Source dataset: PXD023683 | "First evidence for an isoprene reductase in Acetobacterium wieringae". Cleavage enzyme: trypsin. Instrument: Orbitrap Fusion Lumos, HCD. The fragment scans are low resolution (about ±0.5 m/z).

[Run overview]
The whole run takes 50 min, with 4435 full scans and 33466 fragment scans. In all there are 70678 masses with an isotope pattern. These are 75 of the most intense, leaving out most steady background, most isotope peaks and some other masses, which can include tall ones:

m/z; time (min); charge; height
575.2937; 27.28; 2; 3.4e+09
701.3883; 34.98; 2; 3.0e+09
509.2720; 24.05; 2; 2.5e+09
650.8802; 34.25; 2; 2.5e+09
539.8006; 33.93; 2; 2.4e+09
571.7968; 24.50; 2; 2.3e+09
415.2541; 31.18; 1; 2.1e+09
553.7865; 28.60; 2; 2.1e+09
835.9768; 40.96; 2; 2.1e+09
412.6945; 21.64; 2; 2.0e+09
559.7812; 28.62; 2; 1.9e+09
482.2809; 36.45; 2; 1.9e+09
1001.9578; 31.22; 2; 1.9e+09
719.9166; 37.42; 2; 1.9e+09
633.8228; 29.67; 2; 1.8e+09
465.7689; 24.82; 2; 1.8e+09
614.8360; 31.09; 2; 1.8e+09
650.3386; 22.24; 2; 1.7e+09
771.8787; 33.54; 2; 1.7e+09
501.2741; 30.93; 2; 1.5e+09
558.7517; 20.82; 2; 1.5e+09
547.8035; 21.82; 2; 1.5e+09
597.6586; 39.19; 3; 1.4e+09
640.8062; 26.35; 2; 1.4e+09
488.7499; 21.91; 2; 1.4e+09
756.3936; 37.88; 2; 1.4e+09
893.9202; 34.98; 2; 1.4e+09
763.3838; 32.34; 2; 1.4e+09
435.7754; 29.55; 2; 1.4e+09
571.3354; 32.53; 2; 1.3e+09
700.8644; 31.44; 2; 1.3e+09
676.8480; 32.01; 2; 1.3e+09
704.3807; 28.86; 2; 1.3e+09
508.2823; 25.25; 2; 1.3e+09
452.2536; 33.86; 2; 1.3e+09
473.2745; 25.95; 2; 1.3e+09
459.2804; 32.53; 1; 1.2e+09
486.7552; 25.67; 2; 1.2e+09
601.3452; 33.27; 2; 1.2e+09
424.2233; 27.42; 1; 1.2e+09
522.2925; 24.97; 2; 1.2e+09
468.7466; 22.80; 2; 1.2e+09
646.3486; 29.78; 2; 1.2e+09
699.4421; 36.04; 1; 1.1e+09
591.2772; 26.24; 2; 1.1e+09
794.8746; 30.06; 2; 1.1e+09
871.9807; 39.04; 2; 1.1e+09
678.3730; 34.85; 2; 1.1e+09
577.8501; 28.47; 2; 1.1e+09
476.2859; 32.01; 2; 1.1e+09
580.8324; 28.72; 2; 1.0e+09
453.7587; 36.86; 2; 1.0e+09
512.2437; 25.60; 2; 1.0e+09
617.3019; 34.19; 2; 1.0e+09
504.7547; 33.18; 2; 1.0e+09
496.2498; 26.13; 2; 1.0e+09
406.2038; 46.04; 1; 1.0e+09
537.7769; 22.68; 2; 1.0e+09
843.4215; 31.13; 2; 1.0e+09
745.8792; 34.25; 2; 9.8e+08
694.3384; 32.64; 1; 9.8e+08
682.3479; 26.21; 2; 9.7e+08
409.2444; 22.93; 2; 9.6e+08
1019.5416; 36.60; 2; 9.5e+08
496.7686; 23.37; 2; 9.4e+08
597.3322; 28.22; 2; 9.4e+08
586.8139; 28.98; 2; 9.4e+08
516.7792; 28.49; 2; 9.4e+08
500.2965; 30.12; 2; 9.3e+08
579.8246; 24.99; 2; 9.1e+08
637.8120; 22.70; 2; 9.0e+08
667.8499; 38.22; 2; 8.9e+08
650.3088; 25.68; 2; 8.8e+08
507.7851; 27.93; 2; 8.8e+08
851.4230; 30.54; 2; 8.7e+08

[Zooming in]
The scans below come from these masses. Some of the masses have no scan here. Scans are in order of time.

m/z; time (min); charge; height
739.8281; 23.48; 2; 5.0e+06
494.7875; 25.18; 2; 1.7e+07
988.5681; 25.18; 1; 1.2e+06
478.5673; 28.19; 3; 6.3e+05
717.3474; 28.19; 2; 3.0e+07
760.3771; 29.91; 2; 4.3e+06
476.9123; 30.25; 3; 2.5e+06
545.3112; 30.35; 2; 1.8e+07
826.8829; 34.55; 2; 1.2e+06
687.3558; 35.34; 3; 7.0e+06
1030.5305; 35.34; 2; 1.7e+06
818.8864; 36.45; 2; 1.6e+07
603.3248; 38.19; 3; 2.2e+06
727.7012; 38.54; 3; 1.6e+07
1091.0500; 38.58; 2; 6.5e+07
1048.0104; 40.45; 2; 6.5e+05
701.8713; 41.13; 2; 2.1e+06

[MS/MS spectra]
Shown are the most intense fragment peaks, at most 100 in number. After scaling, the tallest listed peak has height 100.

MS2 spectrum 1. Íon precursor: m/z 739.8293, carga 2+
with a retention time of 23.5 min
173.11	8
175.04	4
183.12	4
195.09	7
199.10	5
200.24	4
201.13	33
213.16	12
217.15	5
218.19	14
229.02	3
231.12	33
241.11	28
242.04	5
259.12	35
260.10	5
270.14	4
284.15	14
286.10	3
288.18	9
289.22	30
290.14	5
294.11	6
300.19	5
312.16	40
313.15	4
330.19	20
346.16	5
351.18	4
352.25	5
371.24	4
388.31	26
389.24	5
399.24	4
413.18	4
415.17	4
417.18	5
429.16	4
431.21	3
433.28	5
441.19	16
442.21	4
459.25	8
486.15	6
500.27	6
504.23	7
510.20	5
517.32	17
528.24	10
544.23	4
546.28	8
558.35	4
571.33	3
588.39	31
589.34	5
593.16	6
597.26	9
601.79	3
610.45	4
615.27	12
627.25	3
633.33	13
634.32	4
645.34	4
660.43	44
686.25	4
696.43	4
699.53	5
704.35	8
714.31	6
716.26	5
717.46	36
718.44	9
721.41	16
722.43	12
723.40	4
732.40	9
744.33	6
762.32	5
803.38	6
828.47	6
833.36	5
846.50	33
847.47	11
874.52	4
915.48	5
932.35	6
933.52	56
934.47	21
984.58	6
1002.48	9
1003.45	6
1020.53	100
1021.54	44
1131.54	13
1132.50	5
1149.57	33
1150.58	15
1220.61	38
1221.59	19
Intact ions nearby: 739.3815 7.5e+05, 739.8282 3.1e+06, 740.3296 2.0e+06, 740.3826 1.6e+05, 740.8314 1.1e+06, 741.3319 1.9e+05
Rank 1: EEAESSEEAEVAAK (prob. 0.99)
Marked peaks:
201.13,y2-NH3
218.19,y2
231.12,a2
241.11,b2-H2O
259.12,b2
289.22,y3
312.16,b3-H2O
330.19,b3
371.24,y4-NH3
388.31,y4
389.24,y4 M+1
431.21,a4
441.19,b4-H2O
459.25,b4
517.32,y5
528.24,b5-H2O
546.28,b5
571.33,y6-NH3
588.39,y6
589.34,y6 M+1
615.27,b6-H2O
633.33,b6
634.32,b6 M+1
717.46,y7
718.44,y7 M+1
744.33,b7-H2O
762.32,b7
828.47,y8-H2O
846.50,y8
847.47,y8 M+1
915.48,y9-H2O
933.52,y9
934.47,y9 M+1
1002.48,y10-H2O
1020.53,y10
1021.54,y10 M+1
1131.54,y11-H2O
1149.57,y11
1150.58,y11 M+1
1220.61,y12
1221.59,y12 M+1

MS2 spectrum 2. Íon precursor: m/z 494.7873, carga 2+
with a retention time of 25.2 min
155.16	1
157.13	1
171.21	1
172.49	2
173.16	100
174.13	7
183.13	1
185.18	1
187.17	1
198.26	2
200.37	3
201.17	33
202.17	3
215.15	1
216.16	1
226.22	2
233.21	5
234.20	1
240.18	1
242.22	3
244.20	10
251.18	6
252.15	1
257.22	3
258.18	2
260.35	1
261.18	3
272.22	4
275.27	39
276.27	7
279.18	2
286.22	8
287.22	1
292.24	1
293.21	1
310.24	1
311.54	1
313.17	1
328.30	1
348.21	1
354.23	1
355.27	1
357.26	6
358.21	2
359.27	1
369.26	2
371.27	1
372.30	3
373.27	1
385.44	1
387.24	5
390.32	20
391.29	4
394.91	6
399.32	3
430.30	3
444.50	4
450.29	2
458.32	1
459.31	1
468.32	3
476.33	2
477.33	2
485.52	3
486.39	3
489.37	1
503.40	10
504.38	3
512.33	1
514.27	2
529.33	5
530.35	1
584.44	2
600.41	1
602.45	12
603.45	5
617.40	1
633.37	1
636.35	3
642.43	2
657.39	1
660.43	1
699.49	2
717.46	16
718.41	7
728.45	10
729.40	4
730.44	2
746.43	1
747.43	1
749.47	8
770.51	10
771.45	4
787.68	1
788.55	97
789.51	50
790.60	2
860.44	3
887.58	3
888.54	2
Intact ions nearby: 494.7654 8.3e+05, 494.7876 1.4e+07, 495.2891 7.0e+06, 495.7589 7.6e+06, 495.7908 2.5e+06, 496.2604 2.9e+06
Rank 1: TVADVLN[+0.9840]KK (prob. 0.99)
Marked peaks:
173.16,a2
201.17,b2
244.20,a3
257.22,y2-H2O
272.22,b3
275.27,y2
369.26,b4-H2O
372.30,y3-H2O
387.24,b4
390.32,y3
391.29,y3 M+1
394.91,y7²⁺
468.32,b5-H2O
503.40,y4
504.38,y4 M+1
602.45,y5
603.45,y5 M+1
717.46,y6
718.41,y6 M+1
770.51,y7-H2O
788.55,y7
789.51,y7 M+1
887.58,y8
888.54,y8 M+1

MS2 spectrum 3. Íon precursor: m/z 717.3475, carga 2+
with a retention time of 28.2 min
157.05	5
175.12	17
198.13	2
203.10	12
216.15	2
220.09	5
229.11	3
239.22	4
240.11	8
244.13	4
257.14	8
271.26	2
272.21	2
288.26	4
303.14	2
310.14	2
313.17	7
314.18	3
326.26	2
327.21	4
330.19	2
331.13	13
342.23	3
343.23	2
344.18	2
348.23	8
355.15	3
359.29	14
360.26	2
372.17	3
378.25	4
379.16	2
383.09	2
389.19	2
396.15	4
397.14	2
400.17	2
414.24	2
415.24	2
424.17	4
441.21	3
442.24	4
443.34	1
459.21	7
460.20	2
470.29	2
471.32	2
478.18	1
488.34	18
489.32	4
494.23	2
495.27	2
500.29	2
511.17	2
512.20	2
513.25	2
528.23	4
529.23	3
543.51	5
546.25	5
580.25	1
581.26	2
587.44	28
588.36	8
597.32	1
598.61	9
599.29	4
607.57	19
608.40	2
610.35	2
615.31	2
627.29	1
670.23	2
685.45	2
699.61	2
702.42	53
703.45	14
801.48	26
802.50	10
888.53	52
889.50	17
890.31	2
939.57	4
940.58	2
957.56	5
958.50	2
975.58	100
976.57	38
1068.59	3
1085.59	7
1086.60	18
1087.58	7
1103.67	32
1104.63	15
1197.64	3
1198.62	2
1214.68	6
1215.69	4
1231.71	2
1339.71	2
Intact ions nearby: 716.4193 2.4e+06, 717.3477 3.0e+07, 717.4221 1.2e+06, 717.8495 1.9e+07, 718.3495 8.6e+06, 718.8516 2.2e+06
Rank 1: SDQQSSVDVEAIR (prob. 0.99)
Marked peaks:
157.05,y1-H2O
175.12,y1 or a2
203.10,b2
288.26,y2
303.14,a3
313.17,b3-H2O
331.13,b3
342.23,y3-NH3
359.29,y3
360.26,y3 M+1
441.21,b4-H2O
442.24,b4-NH3
443.34,b4-NH3 M+1
459.21,b4
460.20,b4 M+1
470.29,y4-H2O
488.34,y4
489.32,y4 M+1
528.23,b5-H2O
546.25,b5
587.44,y5
588.36,y5 M+1
607.57,y11-H2O²⁺
702.42,y6
703.45,y6 M+1
801.48,y7
802.50,y7 M+1
888.53,y8
889.50,y8 M+1
957.56,y9-H2O
975.58,y9
976.57,y9 M+1
1085.59,y10-H2O
1086.60,y10-NH3
1087.58,y10-NH3 M+1
1103.67,y10
1104.63,y10 M+1
1214.68,y11-NH3
1215.69,y11-NH3 M+1

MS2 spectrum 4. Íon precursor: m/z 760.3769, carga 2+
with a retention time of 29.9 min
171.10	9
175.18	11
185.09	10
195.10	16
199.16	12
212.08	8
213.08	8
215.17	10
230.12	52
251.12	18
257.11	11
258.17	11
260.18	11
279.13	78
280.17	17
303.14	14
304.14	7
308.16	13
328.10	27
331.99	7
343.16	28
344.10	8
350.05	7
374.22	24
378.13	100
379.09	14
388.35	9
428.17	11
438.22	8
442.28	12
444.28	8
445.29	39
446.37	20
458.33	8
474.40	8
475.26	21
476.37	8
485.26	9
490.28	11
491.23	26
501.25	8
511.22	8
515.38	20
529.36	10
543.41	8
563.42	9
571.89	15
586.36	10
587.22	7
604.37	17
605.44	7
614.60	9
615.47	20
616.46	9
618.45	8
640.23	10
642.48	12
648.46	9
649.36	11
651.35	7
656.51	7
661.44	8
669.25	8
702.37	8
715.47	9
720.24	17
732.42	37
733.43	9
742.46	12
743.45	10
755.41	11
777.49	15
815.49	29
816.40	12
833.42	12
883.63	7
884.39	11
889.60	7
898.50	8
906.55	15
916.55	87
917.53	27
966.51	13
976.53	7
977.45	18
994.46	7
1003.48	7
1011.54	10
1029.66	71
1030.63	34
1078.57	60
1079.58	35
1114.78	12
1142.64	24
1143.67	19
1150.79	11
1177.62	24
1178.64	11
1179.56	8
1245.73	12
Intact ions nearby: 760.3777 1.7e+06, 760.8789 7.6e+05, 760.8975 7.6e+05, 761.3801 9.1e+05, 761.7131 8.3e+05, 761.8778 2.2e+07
Rank 1: DNLVTAEEGTTLEK (prob. 0.99)
Marked peaks:
212.08,b2-H2O
213.08,b2-NH3
230.12,b2
258.17,y2-H2O
343.16,b3
442.28,b4
490.28,y4
515.38,a5
543.41,b5
586.36,a6
648.46,y6
777.49,y7
906.55,y8
977.45,y9
1078.57,y10
1079.58,y10 M+1
1177.62,y11
1178.64,y11 M+1

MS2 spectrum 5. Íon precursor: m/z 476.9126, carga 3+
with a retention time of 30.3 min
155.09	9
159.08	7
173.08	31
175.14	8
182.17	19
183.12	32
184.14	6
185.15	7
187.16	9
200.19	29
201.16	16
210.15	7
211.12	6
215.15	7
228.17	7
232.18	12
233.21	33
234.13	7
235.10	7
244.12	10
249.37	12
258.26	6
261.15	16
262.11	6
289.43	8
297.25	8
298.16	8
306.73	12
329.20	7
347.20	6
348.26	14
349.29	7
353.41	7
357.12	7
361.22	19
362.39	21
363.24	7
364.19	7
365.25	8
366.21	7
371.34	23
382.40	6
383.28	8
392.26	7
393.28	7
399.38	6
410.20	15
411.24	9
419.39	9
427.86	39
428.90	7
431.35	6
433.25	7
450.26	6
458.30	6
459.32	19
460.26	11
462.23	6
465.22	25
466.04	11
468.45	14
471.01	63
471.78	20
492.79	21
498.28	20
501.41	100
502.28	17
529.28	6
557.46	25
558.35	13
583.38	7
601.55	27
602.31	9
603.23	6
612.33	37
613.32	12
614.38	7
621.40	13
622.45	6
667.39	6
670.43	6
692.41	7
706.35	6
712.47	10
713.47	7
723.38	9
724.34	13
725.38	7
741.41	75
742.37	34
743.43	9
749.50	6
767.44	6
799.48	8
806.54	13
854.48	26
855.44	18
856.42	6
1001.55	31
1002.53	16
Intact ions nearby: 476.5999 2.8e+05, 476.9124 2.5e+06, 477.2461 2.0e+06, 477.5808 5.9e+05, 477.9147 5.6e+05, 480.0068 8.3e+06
Rank 1: QVSIFIENHEGR (prob. 0.99)
Marked peaks:
175.14,y1
200.19,a2
210.15,b2-H2O
228.17,b2
232.18,y2
297.25,b3-H2O
298.16,b3-NH3
306.73,y5²⁺
361.22,y3
371.34,y6²⁺
427.86,y7²⁺
471.01,p-H2O³⁺
498.28,y4
501.41,y8²⁺
601.55,y10²⁺
612.33,y5
613.32,y5 M+1
670.43,b6-H2O
723.38,y6-H2O
724.34,y6-NH3
725.38,y6-NH3 M+1
741.41,y6
742.37,y6 M+1
799.48,b7-H2O
854.48,y7
855.44,y7 M+1
1001.55,y8
1002.53,y8 M+1

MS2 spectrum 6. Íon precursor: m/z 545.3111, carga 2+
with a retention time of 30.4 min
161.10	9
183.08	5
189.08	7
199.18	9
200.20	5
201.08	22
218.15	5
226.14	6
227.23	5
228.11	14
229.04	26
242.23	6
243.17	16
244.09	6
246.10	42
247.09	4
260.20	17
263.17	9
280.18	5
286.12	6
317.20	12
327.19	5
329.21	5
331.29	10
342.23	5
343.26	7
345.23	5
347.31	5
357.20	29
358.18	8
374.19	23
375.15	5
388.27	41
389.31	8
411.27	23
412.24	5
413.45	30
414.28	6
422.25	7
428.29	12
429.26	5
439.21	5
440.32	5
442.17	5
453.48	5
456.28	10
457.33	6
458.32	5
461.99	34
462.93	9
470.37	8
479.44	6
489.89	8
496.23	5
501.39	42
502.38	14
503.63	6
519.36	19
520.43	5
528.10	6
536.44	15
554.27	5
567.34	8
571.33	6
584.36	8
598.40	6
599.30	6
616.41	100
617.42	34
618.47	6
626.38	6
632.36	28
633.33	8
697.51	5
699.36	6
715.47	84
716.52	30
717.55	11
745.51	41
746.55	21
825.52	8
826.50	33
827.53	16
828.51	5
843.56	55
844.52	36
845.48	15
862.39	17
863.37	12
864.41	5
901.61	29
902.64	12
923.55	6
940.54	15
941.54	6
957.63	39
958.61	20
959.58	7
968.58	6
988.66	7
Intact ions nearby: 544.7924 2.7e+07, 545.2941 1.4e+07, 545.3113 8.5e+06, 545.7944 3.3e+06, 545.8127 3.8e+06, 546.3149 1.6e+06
Rank 1: TSGVLLGDTVK (prob. 0.99)
Marked peaks:
161.10,a2
189.08,b2
218.15,a3
228.11,b3-H2O or y2-H2O
246.10,y2 or b3
260.20,y5²⁺
317.20,a4
327.19,b4-H2O
329.21,y3-H2O
345.23,b4
347.31,y3
440.32,b5-H2O
461.99,y4
462.93,y4 M+1
519.36,y5
520.43,y5 M+1
536.44,p-H2O²⁺
571.33,b6
632.36,y6
633.33,y6 M+1
745.51,y7
746.55,y7 M+1
901.61,y9
902.64,y9 M+1
988.66,y10

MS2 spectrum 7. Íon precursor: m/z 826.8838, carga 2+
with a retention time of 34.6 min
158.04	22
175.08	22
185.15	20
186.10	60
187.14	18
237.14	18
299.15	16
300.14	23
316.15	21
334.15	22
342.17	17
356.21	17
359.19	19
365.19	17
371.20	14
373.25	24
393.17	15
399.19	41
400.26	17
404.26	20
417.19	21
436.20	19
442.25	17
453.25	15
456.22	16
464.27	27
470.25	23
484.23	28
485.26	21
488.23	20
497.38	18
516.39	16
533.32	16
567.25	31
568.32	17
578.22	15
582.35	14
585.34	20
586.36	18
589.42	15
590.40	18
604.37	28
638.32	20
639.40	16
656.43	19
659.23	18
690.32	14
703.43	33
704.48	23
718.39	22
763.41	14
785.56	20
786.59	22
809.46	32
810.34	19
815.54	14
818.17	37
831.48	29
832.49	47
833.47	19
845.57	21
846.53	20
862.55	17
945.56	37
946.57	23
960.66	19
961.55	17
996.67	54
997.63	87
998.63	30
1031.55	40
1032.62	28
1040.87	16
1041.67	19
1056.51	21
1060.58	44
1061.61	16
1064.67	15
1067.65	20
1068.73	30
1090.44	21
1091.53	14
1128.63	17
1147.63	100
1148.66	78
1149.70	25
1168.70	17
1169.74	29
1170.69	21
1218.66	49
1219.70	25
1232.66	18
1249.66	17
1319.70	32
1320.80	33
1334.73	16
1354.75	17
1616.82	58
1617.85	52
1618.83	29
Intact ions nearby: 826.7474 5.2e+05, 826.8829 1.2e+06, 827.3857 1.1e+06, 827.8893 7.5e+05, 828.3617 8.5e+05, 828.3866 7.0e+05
Rank 1: EGM[+15.9949]TASDLEVANMIR (prob. 0.99)
Marked peaks:
175.08,y1
187.14,b2
316.15,b3-H2O
334.15,b3
417.19,b4-H2O
488.23,b5-H2O
533.32,y4
604.37,y5
690.32,b7-H2O
703.43,y6
818.17,p-H2O²⁺
832.49,y7
833.47,y7 M+1
945.56,y8
946.57,y8 M+1
1031.55,b10-H2O
1032.62,b10-H2O M+1
1060.58,y9
1061.61,y9 M+1
1147.63,y10
1148.66,y10 M+1
1218.66,y11
1219.70,y11 M+1
1319.70,y12

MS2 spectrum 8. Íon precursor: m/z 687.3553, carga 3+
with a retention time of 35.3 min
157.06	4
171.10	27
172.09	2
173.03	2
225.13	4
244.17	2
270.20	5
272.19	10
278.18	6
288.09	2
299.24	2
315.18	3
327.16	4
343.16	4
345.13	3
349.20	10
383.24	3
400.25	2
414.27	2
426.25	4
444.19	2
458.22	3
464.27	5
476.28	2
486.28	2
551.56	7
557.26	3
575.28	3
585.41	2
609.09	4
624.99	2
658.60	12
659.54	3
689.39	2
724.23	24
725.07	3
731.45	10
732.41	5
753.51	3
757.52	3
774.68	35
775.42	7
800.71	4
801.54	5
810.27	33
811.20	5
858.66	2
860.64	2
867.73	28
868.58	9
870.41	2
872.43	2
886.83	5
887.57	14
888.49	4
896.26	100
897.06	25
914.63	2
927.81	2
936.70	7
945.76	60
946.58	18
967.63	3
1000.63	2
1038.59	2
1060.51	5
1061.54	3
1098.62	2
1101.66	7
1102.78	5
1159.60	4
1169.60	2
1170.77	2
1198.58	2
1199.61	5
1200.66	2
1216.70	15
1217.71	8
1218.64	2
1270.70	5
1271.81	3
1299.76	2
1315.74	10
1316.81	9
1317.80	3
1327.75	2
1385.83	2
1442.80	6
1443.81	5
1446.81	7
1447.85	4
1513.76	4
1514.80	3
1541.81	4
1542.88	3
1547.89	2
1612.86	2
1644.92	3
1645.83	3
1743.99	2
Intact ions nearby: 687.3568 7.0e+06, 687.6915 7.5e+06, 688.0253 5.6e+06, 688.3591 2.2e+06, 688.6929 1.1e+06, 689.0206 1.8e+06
Rank 1: AVVGDATMVDTLRPAVDAMK (prob. 0.99)
Marked peaks:
171.10,b2
270.20,b3
278.18,y2
327.16,b4
349.20,y3
464.27,y4
551.56,y10²⁺
609.09,y11²⁺
658.60,y12²⁺
724.23,y13²⁺
731.45,y7
732.41,y7 M+1
774.68,y14²⁺
810.27,y15²⁺
867.73,y16²⁺
887.57,y8
888.49,y8 M+1
896.26,y17²⁺
945.76,y18²⁺
1000.63,y9
1060.51,b11
1061.54,b11 M+1
1101.66,y10
1102.78,y10 M+1
1199.61,y11-NH3
1200.66,y11-NH3 M+1
1216.70,y11
1217.71,y11 M+1
1315.74,y12
1316.81,y12 M+1
1446.81,y13
1447.85,y13 M+1
1547.89,y14

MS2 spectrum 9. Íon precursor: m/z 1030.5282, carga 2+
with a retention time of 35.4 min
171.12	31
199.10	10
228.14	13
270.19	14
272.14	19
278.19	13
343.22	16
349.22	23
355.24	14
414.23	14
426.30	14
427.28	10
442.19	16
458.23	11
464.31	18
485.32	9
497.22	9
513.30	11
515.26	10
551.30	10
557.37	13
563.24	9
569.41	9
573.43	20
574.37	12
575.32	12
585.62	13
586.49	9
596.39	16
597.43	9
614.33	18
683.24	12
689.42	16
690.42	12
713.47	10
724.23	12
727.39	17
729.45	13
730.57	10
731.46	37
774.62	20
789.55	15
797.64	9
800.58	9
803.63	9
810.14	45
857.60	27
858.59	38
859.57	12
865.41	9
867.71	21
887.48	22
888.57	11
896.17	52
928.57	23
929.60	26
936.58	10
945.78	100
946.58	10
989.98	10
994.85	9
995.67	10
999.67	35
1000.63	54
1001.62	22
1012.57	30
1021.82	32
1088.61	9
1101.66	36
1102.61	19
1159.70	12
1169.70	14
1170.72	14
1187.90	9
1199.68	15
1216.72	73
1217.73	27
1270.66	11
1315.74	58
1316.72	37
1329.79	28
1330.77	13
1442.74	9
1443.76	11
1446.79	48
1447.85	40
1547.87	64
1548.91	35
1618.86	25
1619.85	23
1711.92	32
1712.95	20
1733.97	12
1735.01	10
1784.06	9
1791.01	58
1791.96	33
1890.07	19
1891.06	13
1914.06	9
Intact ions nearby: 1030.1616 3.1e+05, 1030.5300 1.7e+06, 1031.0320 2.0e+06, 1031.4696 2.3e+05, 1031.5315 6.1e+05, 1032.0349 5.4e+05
Same neutral mass as scan 8, in a different charge state and at about the same time. The peaks in common include that scan's y13, y13²⁺, y14, y14²⁺, y15²⁺, y16²⁺, y17²⁺ and y18²⁺.
Rank 1: AVVGDATMVDTLRPAVDAMK (prob. 0.99)
Marked peaks:
171.12,b2
270.19,b3
278.19,y2
349.22,y3
414.23,a5
442.19,b5
464.31,y4
485.32,a6
513.30,b6
551.30,y10²⁺
563.24,y5
596.39,b7-H2O
614.33,b7
713.47,y7-H2O
724.23,y13²⁺
727.39,b8-H2O
731.46,y7
774.62,y14²⁺
810.14,y15²⁺
867.71,y16²⁺
887.48,y8
888.57,y8 M+1
896.17,y17²⁺
945.78,y18²⁺
1000.63,y9
1001.62,y9 M+1
1021.82,p-H2O²⁺
1101.66,y10
1102.61,y10 M+1
1199.68,y11-NH3
1216.72,y11
1217.73,y11 M+1
1315.74,y12
1316.72,y12 M+1
1329.79,b13
1330.77,b13 M+1
1446.79,y13
1447.85,y13 M+1
1547.87,y14
1548.91,y14 M+1
1618.86,y15
1619.85,y15 M+1
1711.92,b17
1712.95,b17 M+1
1733.97,y16
1735.01,y16 M+1
1791.01,y17
1791.96,y17 M+1
1890.07,y18
1891.06,y18 M+1
1914.06,b19

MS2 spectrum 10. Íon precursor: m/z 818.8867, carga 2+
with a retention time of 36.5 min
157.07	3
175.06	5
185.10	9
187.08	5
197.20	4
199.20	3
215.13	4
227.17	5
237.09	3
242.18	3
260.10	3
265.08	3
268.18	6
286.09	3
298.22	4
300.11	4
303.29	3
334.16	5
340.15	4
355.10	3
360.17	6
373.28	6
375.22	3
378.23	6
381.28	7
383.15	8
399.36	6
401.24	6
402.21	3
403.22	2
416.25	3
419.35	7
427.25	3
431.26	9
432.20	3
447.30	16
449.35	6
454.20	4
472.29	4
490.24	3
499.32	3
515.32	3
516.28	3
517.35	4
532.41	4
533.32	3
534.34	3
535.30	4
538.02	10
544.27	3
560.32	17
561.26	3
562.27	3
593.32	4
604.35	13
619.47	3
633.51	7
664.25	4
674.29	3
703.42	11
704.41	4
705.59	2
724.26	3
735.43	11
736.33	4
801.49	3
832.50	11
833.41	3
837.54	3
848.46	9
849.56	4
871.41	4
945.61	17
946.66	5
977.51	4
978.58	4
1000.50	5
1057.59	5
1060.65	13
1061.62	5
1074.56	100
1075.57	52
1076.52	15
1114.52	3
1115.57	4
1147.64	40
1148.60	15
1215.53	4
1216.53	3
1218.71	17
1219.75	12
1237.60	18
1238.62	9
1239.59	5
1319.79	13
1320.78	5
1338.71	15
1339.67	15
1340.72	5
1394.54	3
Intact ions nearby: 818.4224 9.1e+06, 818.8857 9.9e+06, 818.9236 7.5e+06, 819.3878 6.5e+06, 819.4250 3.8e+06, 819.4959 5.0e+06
Relative to scan 7, this peptide measures about 15.99 Da lighter. The peaks in common include scan 7's y5, y6, y7, y8, y9, y10, y11 and y12.
Rank 1: EGMTASDLEVANMIR (prob. 0.99)
Marked peaks:
187.08,b2
300.11,b3-H2O
419.35,y3
472.29,b5-H2O
490.24,b5
515.32,y4-H2O
533.32,y4
560.32,b6-NH3
561.26,b6-NH3 M+1
604.35,y5
674.29,b7-H2O
703.42,y6
704.41,y6 M+1
832.50,y7
833.41,y7 M+1
945.61,y8
946.66,y8 M+1
1060.65,y9
1061.62,y9 M+1
1147.64,y10
1148.60,y10 M+1
1218.71,y11
1219.75,y11 M+1
1319.79,y12
1320.78,y12 M+1

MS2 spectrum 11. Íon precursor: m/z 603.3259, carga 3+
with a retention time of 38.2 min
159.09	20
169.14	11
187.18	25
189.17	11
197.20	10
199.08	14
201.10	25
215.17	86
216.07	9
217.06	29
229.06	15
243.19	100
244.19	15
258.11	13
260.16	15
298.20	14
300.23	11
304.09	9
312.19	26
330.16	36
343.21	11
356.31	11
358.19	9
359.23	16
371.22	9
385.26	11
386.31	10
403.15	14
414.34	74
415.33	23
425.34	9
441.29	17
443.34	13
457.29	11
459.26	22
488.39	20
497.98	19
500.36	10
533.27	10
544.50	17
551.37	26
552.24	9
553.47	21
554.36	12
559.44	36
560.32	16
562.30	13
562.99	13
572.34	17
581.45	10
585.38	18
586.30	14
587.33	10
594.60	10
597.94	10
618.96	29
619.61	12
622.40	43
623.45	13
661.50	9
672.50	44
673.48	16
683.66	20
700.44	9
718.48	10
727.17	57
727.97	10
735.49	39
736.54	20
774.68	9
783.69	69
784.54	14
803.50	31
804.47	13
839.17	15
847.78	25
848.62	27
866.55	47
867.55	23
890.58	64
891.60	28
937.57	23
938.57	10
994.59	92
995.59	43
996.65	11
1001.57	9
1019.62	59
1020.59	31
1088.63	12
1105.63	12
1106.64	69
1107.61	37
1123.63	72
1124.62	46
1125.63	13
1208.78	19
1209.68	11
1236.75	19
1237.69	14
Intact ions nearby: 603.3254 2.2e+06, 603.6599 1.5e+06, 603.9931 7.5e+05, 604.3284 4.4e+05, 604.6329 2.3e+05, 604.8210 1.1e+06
Rank 1: IELSEIEGAMLAHPGIK (prob. 0.99)
Marked peaks:
215.17,a2
243.19,b2
260.16,y2
300.23,y3-NH3
356.31,b3
414.34,y4
415.33,y4 M+1
443.34,b4
497.98,y10²⁺
551.37,y5
552.24,y5 M+1
562.30,y11²⁺
572.34,b5
618.96,y12²⁺
622.40,y6
623.45,y6 M+1
683.66,y13²⁺
727.17,y14²⁺
735.49,y7
736.54,y7 M+1
783.69,y15²⁺
866.55,y8
867.55,y8 M+1
937.57,y9
938.57,y9 M+1
994.59,y10
995.59,y10 M+1
1123.63,y11
1124.62,y11 M+1
1236.75,y12
1237.69,y12 M+1

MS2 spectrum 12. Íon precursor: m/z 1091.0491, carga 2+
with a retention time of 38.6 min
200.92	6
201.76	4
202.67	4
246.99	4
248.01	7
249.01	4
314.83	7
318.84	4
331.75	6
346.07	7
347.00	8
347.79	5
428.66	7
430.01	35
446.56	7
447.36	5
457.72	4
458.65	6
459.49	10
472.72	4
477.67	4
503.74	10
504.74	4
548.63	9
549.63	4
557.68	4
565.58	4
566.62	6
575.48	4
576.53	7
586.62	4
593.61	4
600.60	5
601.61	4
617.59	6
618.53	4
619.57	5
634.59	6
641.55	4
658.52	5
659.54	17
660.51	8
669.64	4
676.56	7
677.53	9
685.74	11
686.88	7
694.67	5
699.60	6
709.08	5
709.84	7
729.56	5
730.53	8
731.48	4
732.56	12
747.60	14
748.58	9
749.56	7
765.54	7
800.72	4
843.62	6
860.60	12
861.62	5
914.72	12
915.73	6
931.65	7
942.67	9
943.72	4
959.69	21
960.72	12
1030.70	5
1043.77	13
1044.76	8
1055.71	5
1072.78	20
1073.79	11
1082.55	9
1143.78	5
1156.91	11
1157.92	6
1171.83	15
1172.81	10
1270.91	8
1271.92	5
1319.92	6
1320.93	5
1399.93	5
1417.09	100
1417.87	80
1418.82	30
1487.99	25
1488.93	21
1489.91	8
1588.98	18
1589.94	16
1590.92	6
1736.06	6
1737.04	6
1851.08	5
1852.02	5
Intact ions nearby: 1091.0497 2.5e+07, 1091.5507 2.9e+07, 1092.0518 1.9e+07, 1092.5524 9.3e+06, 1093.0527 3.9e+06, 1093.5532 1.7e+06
Rank 1: QAMDFTAPYLENDQVIVVK (prob. 0.99)
Marked peaks:
458.65,y4
557.68,y5
575.48,b5-H2O
576.53,b5-NH3
593.61,b5
676.56,b6-H2O
677.53,b6-NH3
685.74,y6
709.08,y12²⁺
747.60,b7-H2O
765.54,b7
800.72,y7
914.72,y8
915.73,y8 M+1
1043.77,y9
1044.76,y9 M+1
1156.91,y10
1157.92,y10 M+1
1319.92,y11
1320.93,y11 M+1
1399.93,y12-NH3
1417.09,y12
1487.99,y13
1488.93,y13 M+1
1588.98,y14
1589.94,y14 M+1
1736.06,y15
1737.04,y15 M+1
1851.08,y16
1852.02,y16 M+1

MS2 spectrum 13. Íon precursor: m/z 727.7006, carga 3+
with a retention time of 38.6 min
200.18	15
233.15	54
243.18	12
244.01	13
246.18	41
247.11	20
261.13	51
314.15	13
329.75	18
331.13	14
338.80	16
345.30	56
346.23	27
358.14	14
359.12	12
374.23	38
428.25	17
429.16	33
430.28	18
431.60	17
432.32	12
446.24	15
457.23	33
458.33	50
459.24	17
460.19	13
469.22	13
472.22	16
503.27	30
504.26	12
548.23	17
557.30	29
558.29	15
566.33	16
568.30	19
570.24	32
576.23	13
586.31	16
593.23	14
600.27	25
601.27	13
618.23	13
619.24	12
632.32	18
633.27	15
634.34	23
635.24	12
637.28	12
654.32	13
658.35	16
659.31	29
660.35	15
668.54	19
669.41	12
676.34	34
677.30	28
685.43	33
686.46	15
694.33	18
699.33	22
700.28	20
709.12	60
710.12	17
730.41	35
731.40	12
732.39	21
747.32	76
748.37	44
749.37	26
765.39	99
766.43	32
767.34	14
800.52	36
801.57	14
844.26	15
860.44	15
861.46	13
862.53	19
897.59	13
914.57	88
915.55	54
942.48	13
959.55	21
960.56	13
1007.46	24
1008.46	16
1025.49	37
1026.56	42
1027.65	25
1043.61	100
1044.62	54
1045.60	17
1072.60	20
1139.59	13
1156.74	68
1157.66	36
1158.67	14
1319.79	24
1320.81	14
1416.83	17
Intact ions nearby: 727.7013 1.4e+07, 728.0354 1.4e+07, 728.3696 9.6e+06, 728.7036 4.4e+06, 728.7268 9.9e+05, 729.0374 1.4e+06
The same neutral mass as scan 12, in a different charge state and at about the same time. Shared peaks include that scan's y6, y7, y8, y9, y10, y11, y12 and y12²⁺.
Rank 1: QAMDFTAPYLENDQVIVVK (prob. 0.99)
Marked peaks:
200.18,b2
246.18,y2
314.15,b3-NH3
331.13,b3
345.30,y3
429.16,b4-NH3
446.24,b4
458.33,y4
459.24,y4 M+1
557.30,y5
570.24,b10²⁺
576.23,b5-NH3
593.23,b5
634.34,b11²⁺
676.34,b6-H2O
685.43,y6
686.46,y6 M+1
694.33,b6
709.12,y12²⁺
747.32,b7-H2O
748.37,b7-H2O M+1
765.39,b7
766.43,b7 M+1
800.52,y7
801.57,y7 M+1
862.53,b15²⁺ or b8
914.57,y8
915.55,y8 M+1
959.55,b17-H2O²⁺
1007.46,b9-H2O
1008.46,b9-H2O M+1
1025.49,b9
1043.61,y9
1044.62,y9 M+1
1156.74,y10
1157.66,y10 M+1
1319.79,y11
1320.81,y11 M+1
1416.83,y12

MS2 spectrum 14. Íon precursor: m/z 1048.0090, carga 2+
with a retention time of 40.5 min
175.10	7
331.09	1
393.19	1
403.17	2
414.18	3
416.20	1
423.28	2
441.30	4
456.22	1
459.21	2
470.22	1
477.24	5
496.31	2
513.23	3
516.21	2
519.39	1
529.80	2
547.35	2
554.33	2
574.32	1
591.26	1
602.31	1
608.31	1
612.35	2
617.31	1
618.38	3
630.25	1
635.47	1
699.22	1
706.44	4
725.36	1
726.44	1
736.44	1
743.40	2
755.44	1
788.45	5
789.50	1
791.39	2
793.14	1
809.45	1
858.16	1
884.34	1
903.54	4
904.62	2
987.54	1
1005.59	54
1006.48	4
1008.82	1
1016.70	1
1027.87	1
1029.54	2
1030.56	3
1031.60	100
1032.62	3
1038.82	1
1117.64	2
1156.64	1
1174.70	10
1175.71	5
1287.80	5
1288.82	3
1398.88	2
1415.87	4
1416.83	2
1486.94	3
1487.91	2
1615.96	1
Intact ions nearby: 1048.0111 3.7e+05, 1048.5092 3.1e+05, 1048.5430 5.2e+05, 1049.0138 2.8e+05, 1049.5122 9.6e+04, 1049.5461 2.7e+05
Rank 1: YDNSEAQLGTLDGIASVWR (prob. 0.99)
Marked peaks:
175.10,y1
547.35,y4
618.38,y5
788.45,y7
789.50,y7 M+1
1174.70,y11
1287.80,y12
1288.82,y12 M+1
1415.87,y13
1416.83,y13 M+1
1486.94,y14
1487.91,y14 M+1

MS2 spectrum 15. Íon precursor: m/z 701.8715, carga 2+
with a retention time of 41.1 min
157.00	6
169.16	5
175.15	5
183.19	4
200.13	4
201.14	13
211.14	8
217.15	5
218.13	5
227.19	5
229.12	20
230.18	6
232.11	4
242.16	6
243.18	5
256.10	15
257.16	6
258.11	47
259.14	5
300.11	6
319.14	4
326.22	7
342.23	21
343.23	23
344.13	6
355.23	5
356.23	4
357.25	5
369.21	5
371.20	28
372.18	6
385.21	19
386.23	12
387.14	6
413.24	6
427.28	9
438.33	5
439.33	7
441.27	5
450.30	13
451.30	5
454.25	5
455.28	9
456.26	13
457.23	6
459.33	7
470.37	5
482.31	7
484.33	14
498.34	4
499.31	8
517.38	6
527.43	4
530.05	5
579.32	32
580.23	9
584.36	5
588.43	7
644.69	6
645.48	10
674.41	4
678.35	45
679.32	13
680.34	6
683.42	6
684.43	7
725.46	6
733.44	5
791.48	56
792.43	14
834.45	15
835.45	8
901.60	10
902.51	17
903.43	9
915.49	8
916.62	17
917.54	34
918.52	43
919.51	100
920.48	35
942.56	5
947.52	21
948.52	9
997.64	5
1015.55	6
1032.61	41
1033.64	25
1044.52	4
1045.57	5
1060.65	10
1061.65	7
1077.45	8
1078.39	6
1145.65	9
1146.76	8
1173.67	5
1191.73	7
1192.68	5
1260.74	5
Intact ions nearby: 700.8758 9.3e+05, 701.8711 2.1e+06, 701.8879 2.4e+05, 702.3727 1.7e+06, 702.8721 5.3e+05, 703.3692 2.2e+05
Rank 1: AADLLQLVEMSGR (prob. 0.99)
Marked peaks:
175.15,y1
232.11,y2
258.11,b3
319.14,y3
343.23,a4
371.20,b4
372.18,b4 M+1
450.30,y4
451.30,y4 M+1
456.26,a5
484.33,b5
579.32,y5
580.23,y5 M+1
584.36,a6
678.35,y6
679.32,y6 M+1
725.46,b7
791.48,y7
792.43,y7 M+1
901.60,y8-H2O
902.51,y8-NH3
903.43,y8-NH3 M+1
919.51,y8
920.48,y8 M+1
1015.55,y9-NH3
1032.61,y9
1033.64,y9 M+1
1145.65,y10
1260.74,y11

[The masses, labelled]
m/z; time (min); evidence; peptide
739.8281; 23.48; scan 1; EEAESSEEAEVAAK
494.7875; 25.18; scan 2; TVADVLN[+0.9840]KK
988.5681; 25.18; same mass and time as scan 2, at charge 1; TVADVLN[+0.9840]KK
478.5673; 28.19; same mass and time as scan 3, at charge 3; SDQQSSVDVEAIR
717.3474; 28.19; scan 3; SDQQSSVDVEAIR
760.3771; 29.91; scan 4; DNLVTAEEGTTLEK
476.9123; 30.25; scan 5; QVSIFIENHEGR
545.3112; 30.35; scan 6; TSGVLLGDTVK
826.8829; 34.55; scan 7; EGM[+15.9949]TASDLEVANMIR
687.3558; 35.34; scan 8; AVVGDATMVDTLRPAVDAMK
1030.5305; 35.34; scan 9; AVVGDATMVDTLRPAVDAMK
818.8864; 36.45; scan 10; EGMTASDLEVANMIR
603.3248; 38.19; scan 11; IELSEIEGAMLAHPGIK
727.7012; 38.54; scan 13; QAMDFTAPYLENDQVIVVK
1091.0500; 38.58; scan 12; QAMDFTAPYLENDQVIVVK
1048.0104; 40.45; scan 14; YDNSEAQLGTLDGIASVWR
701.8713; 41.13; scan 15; AADLLQLVEMSGR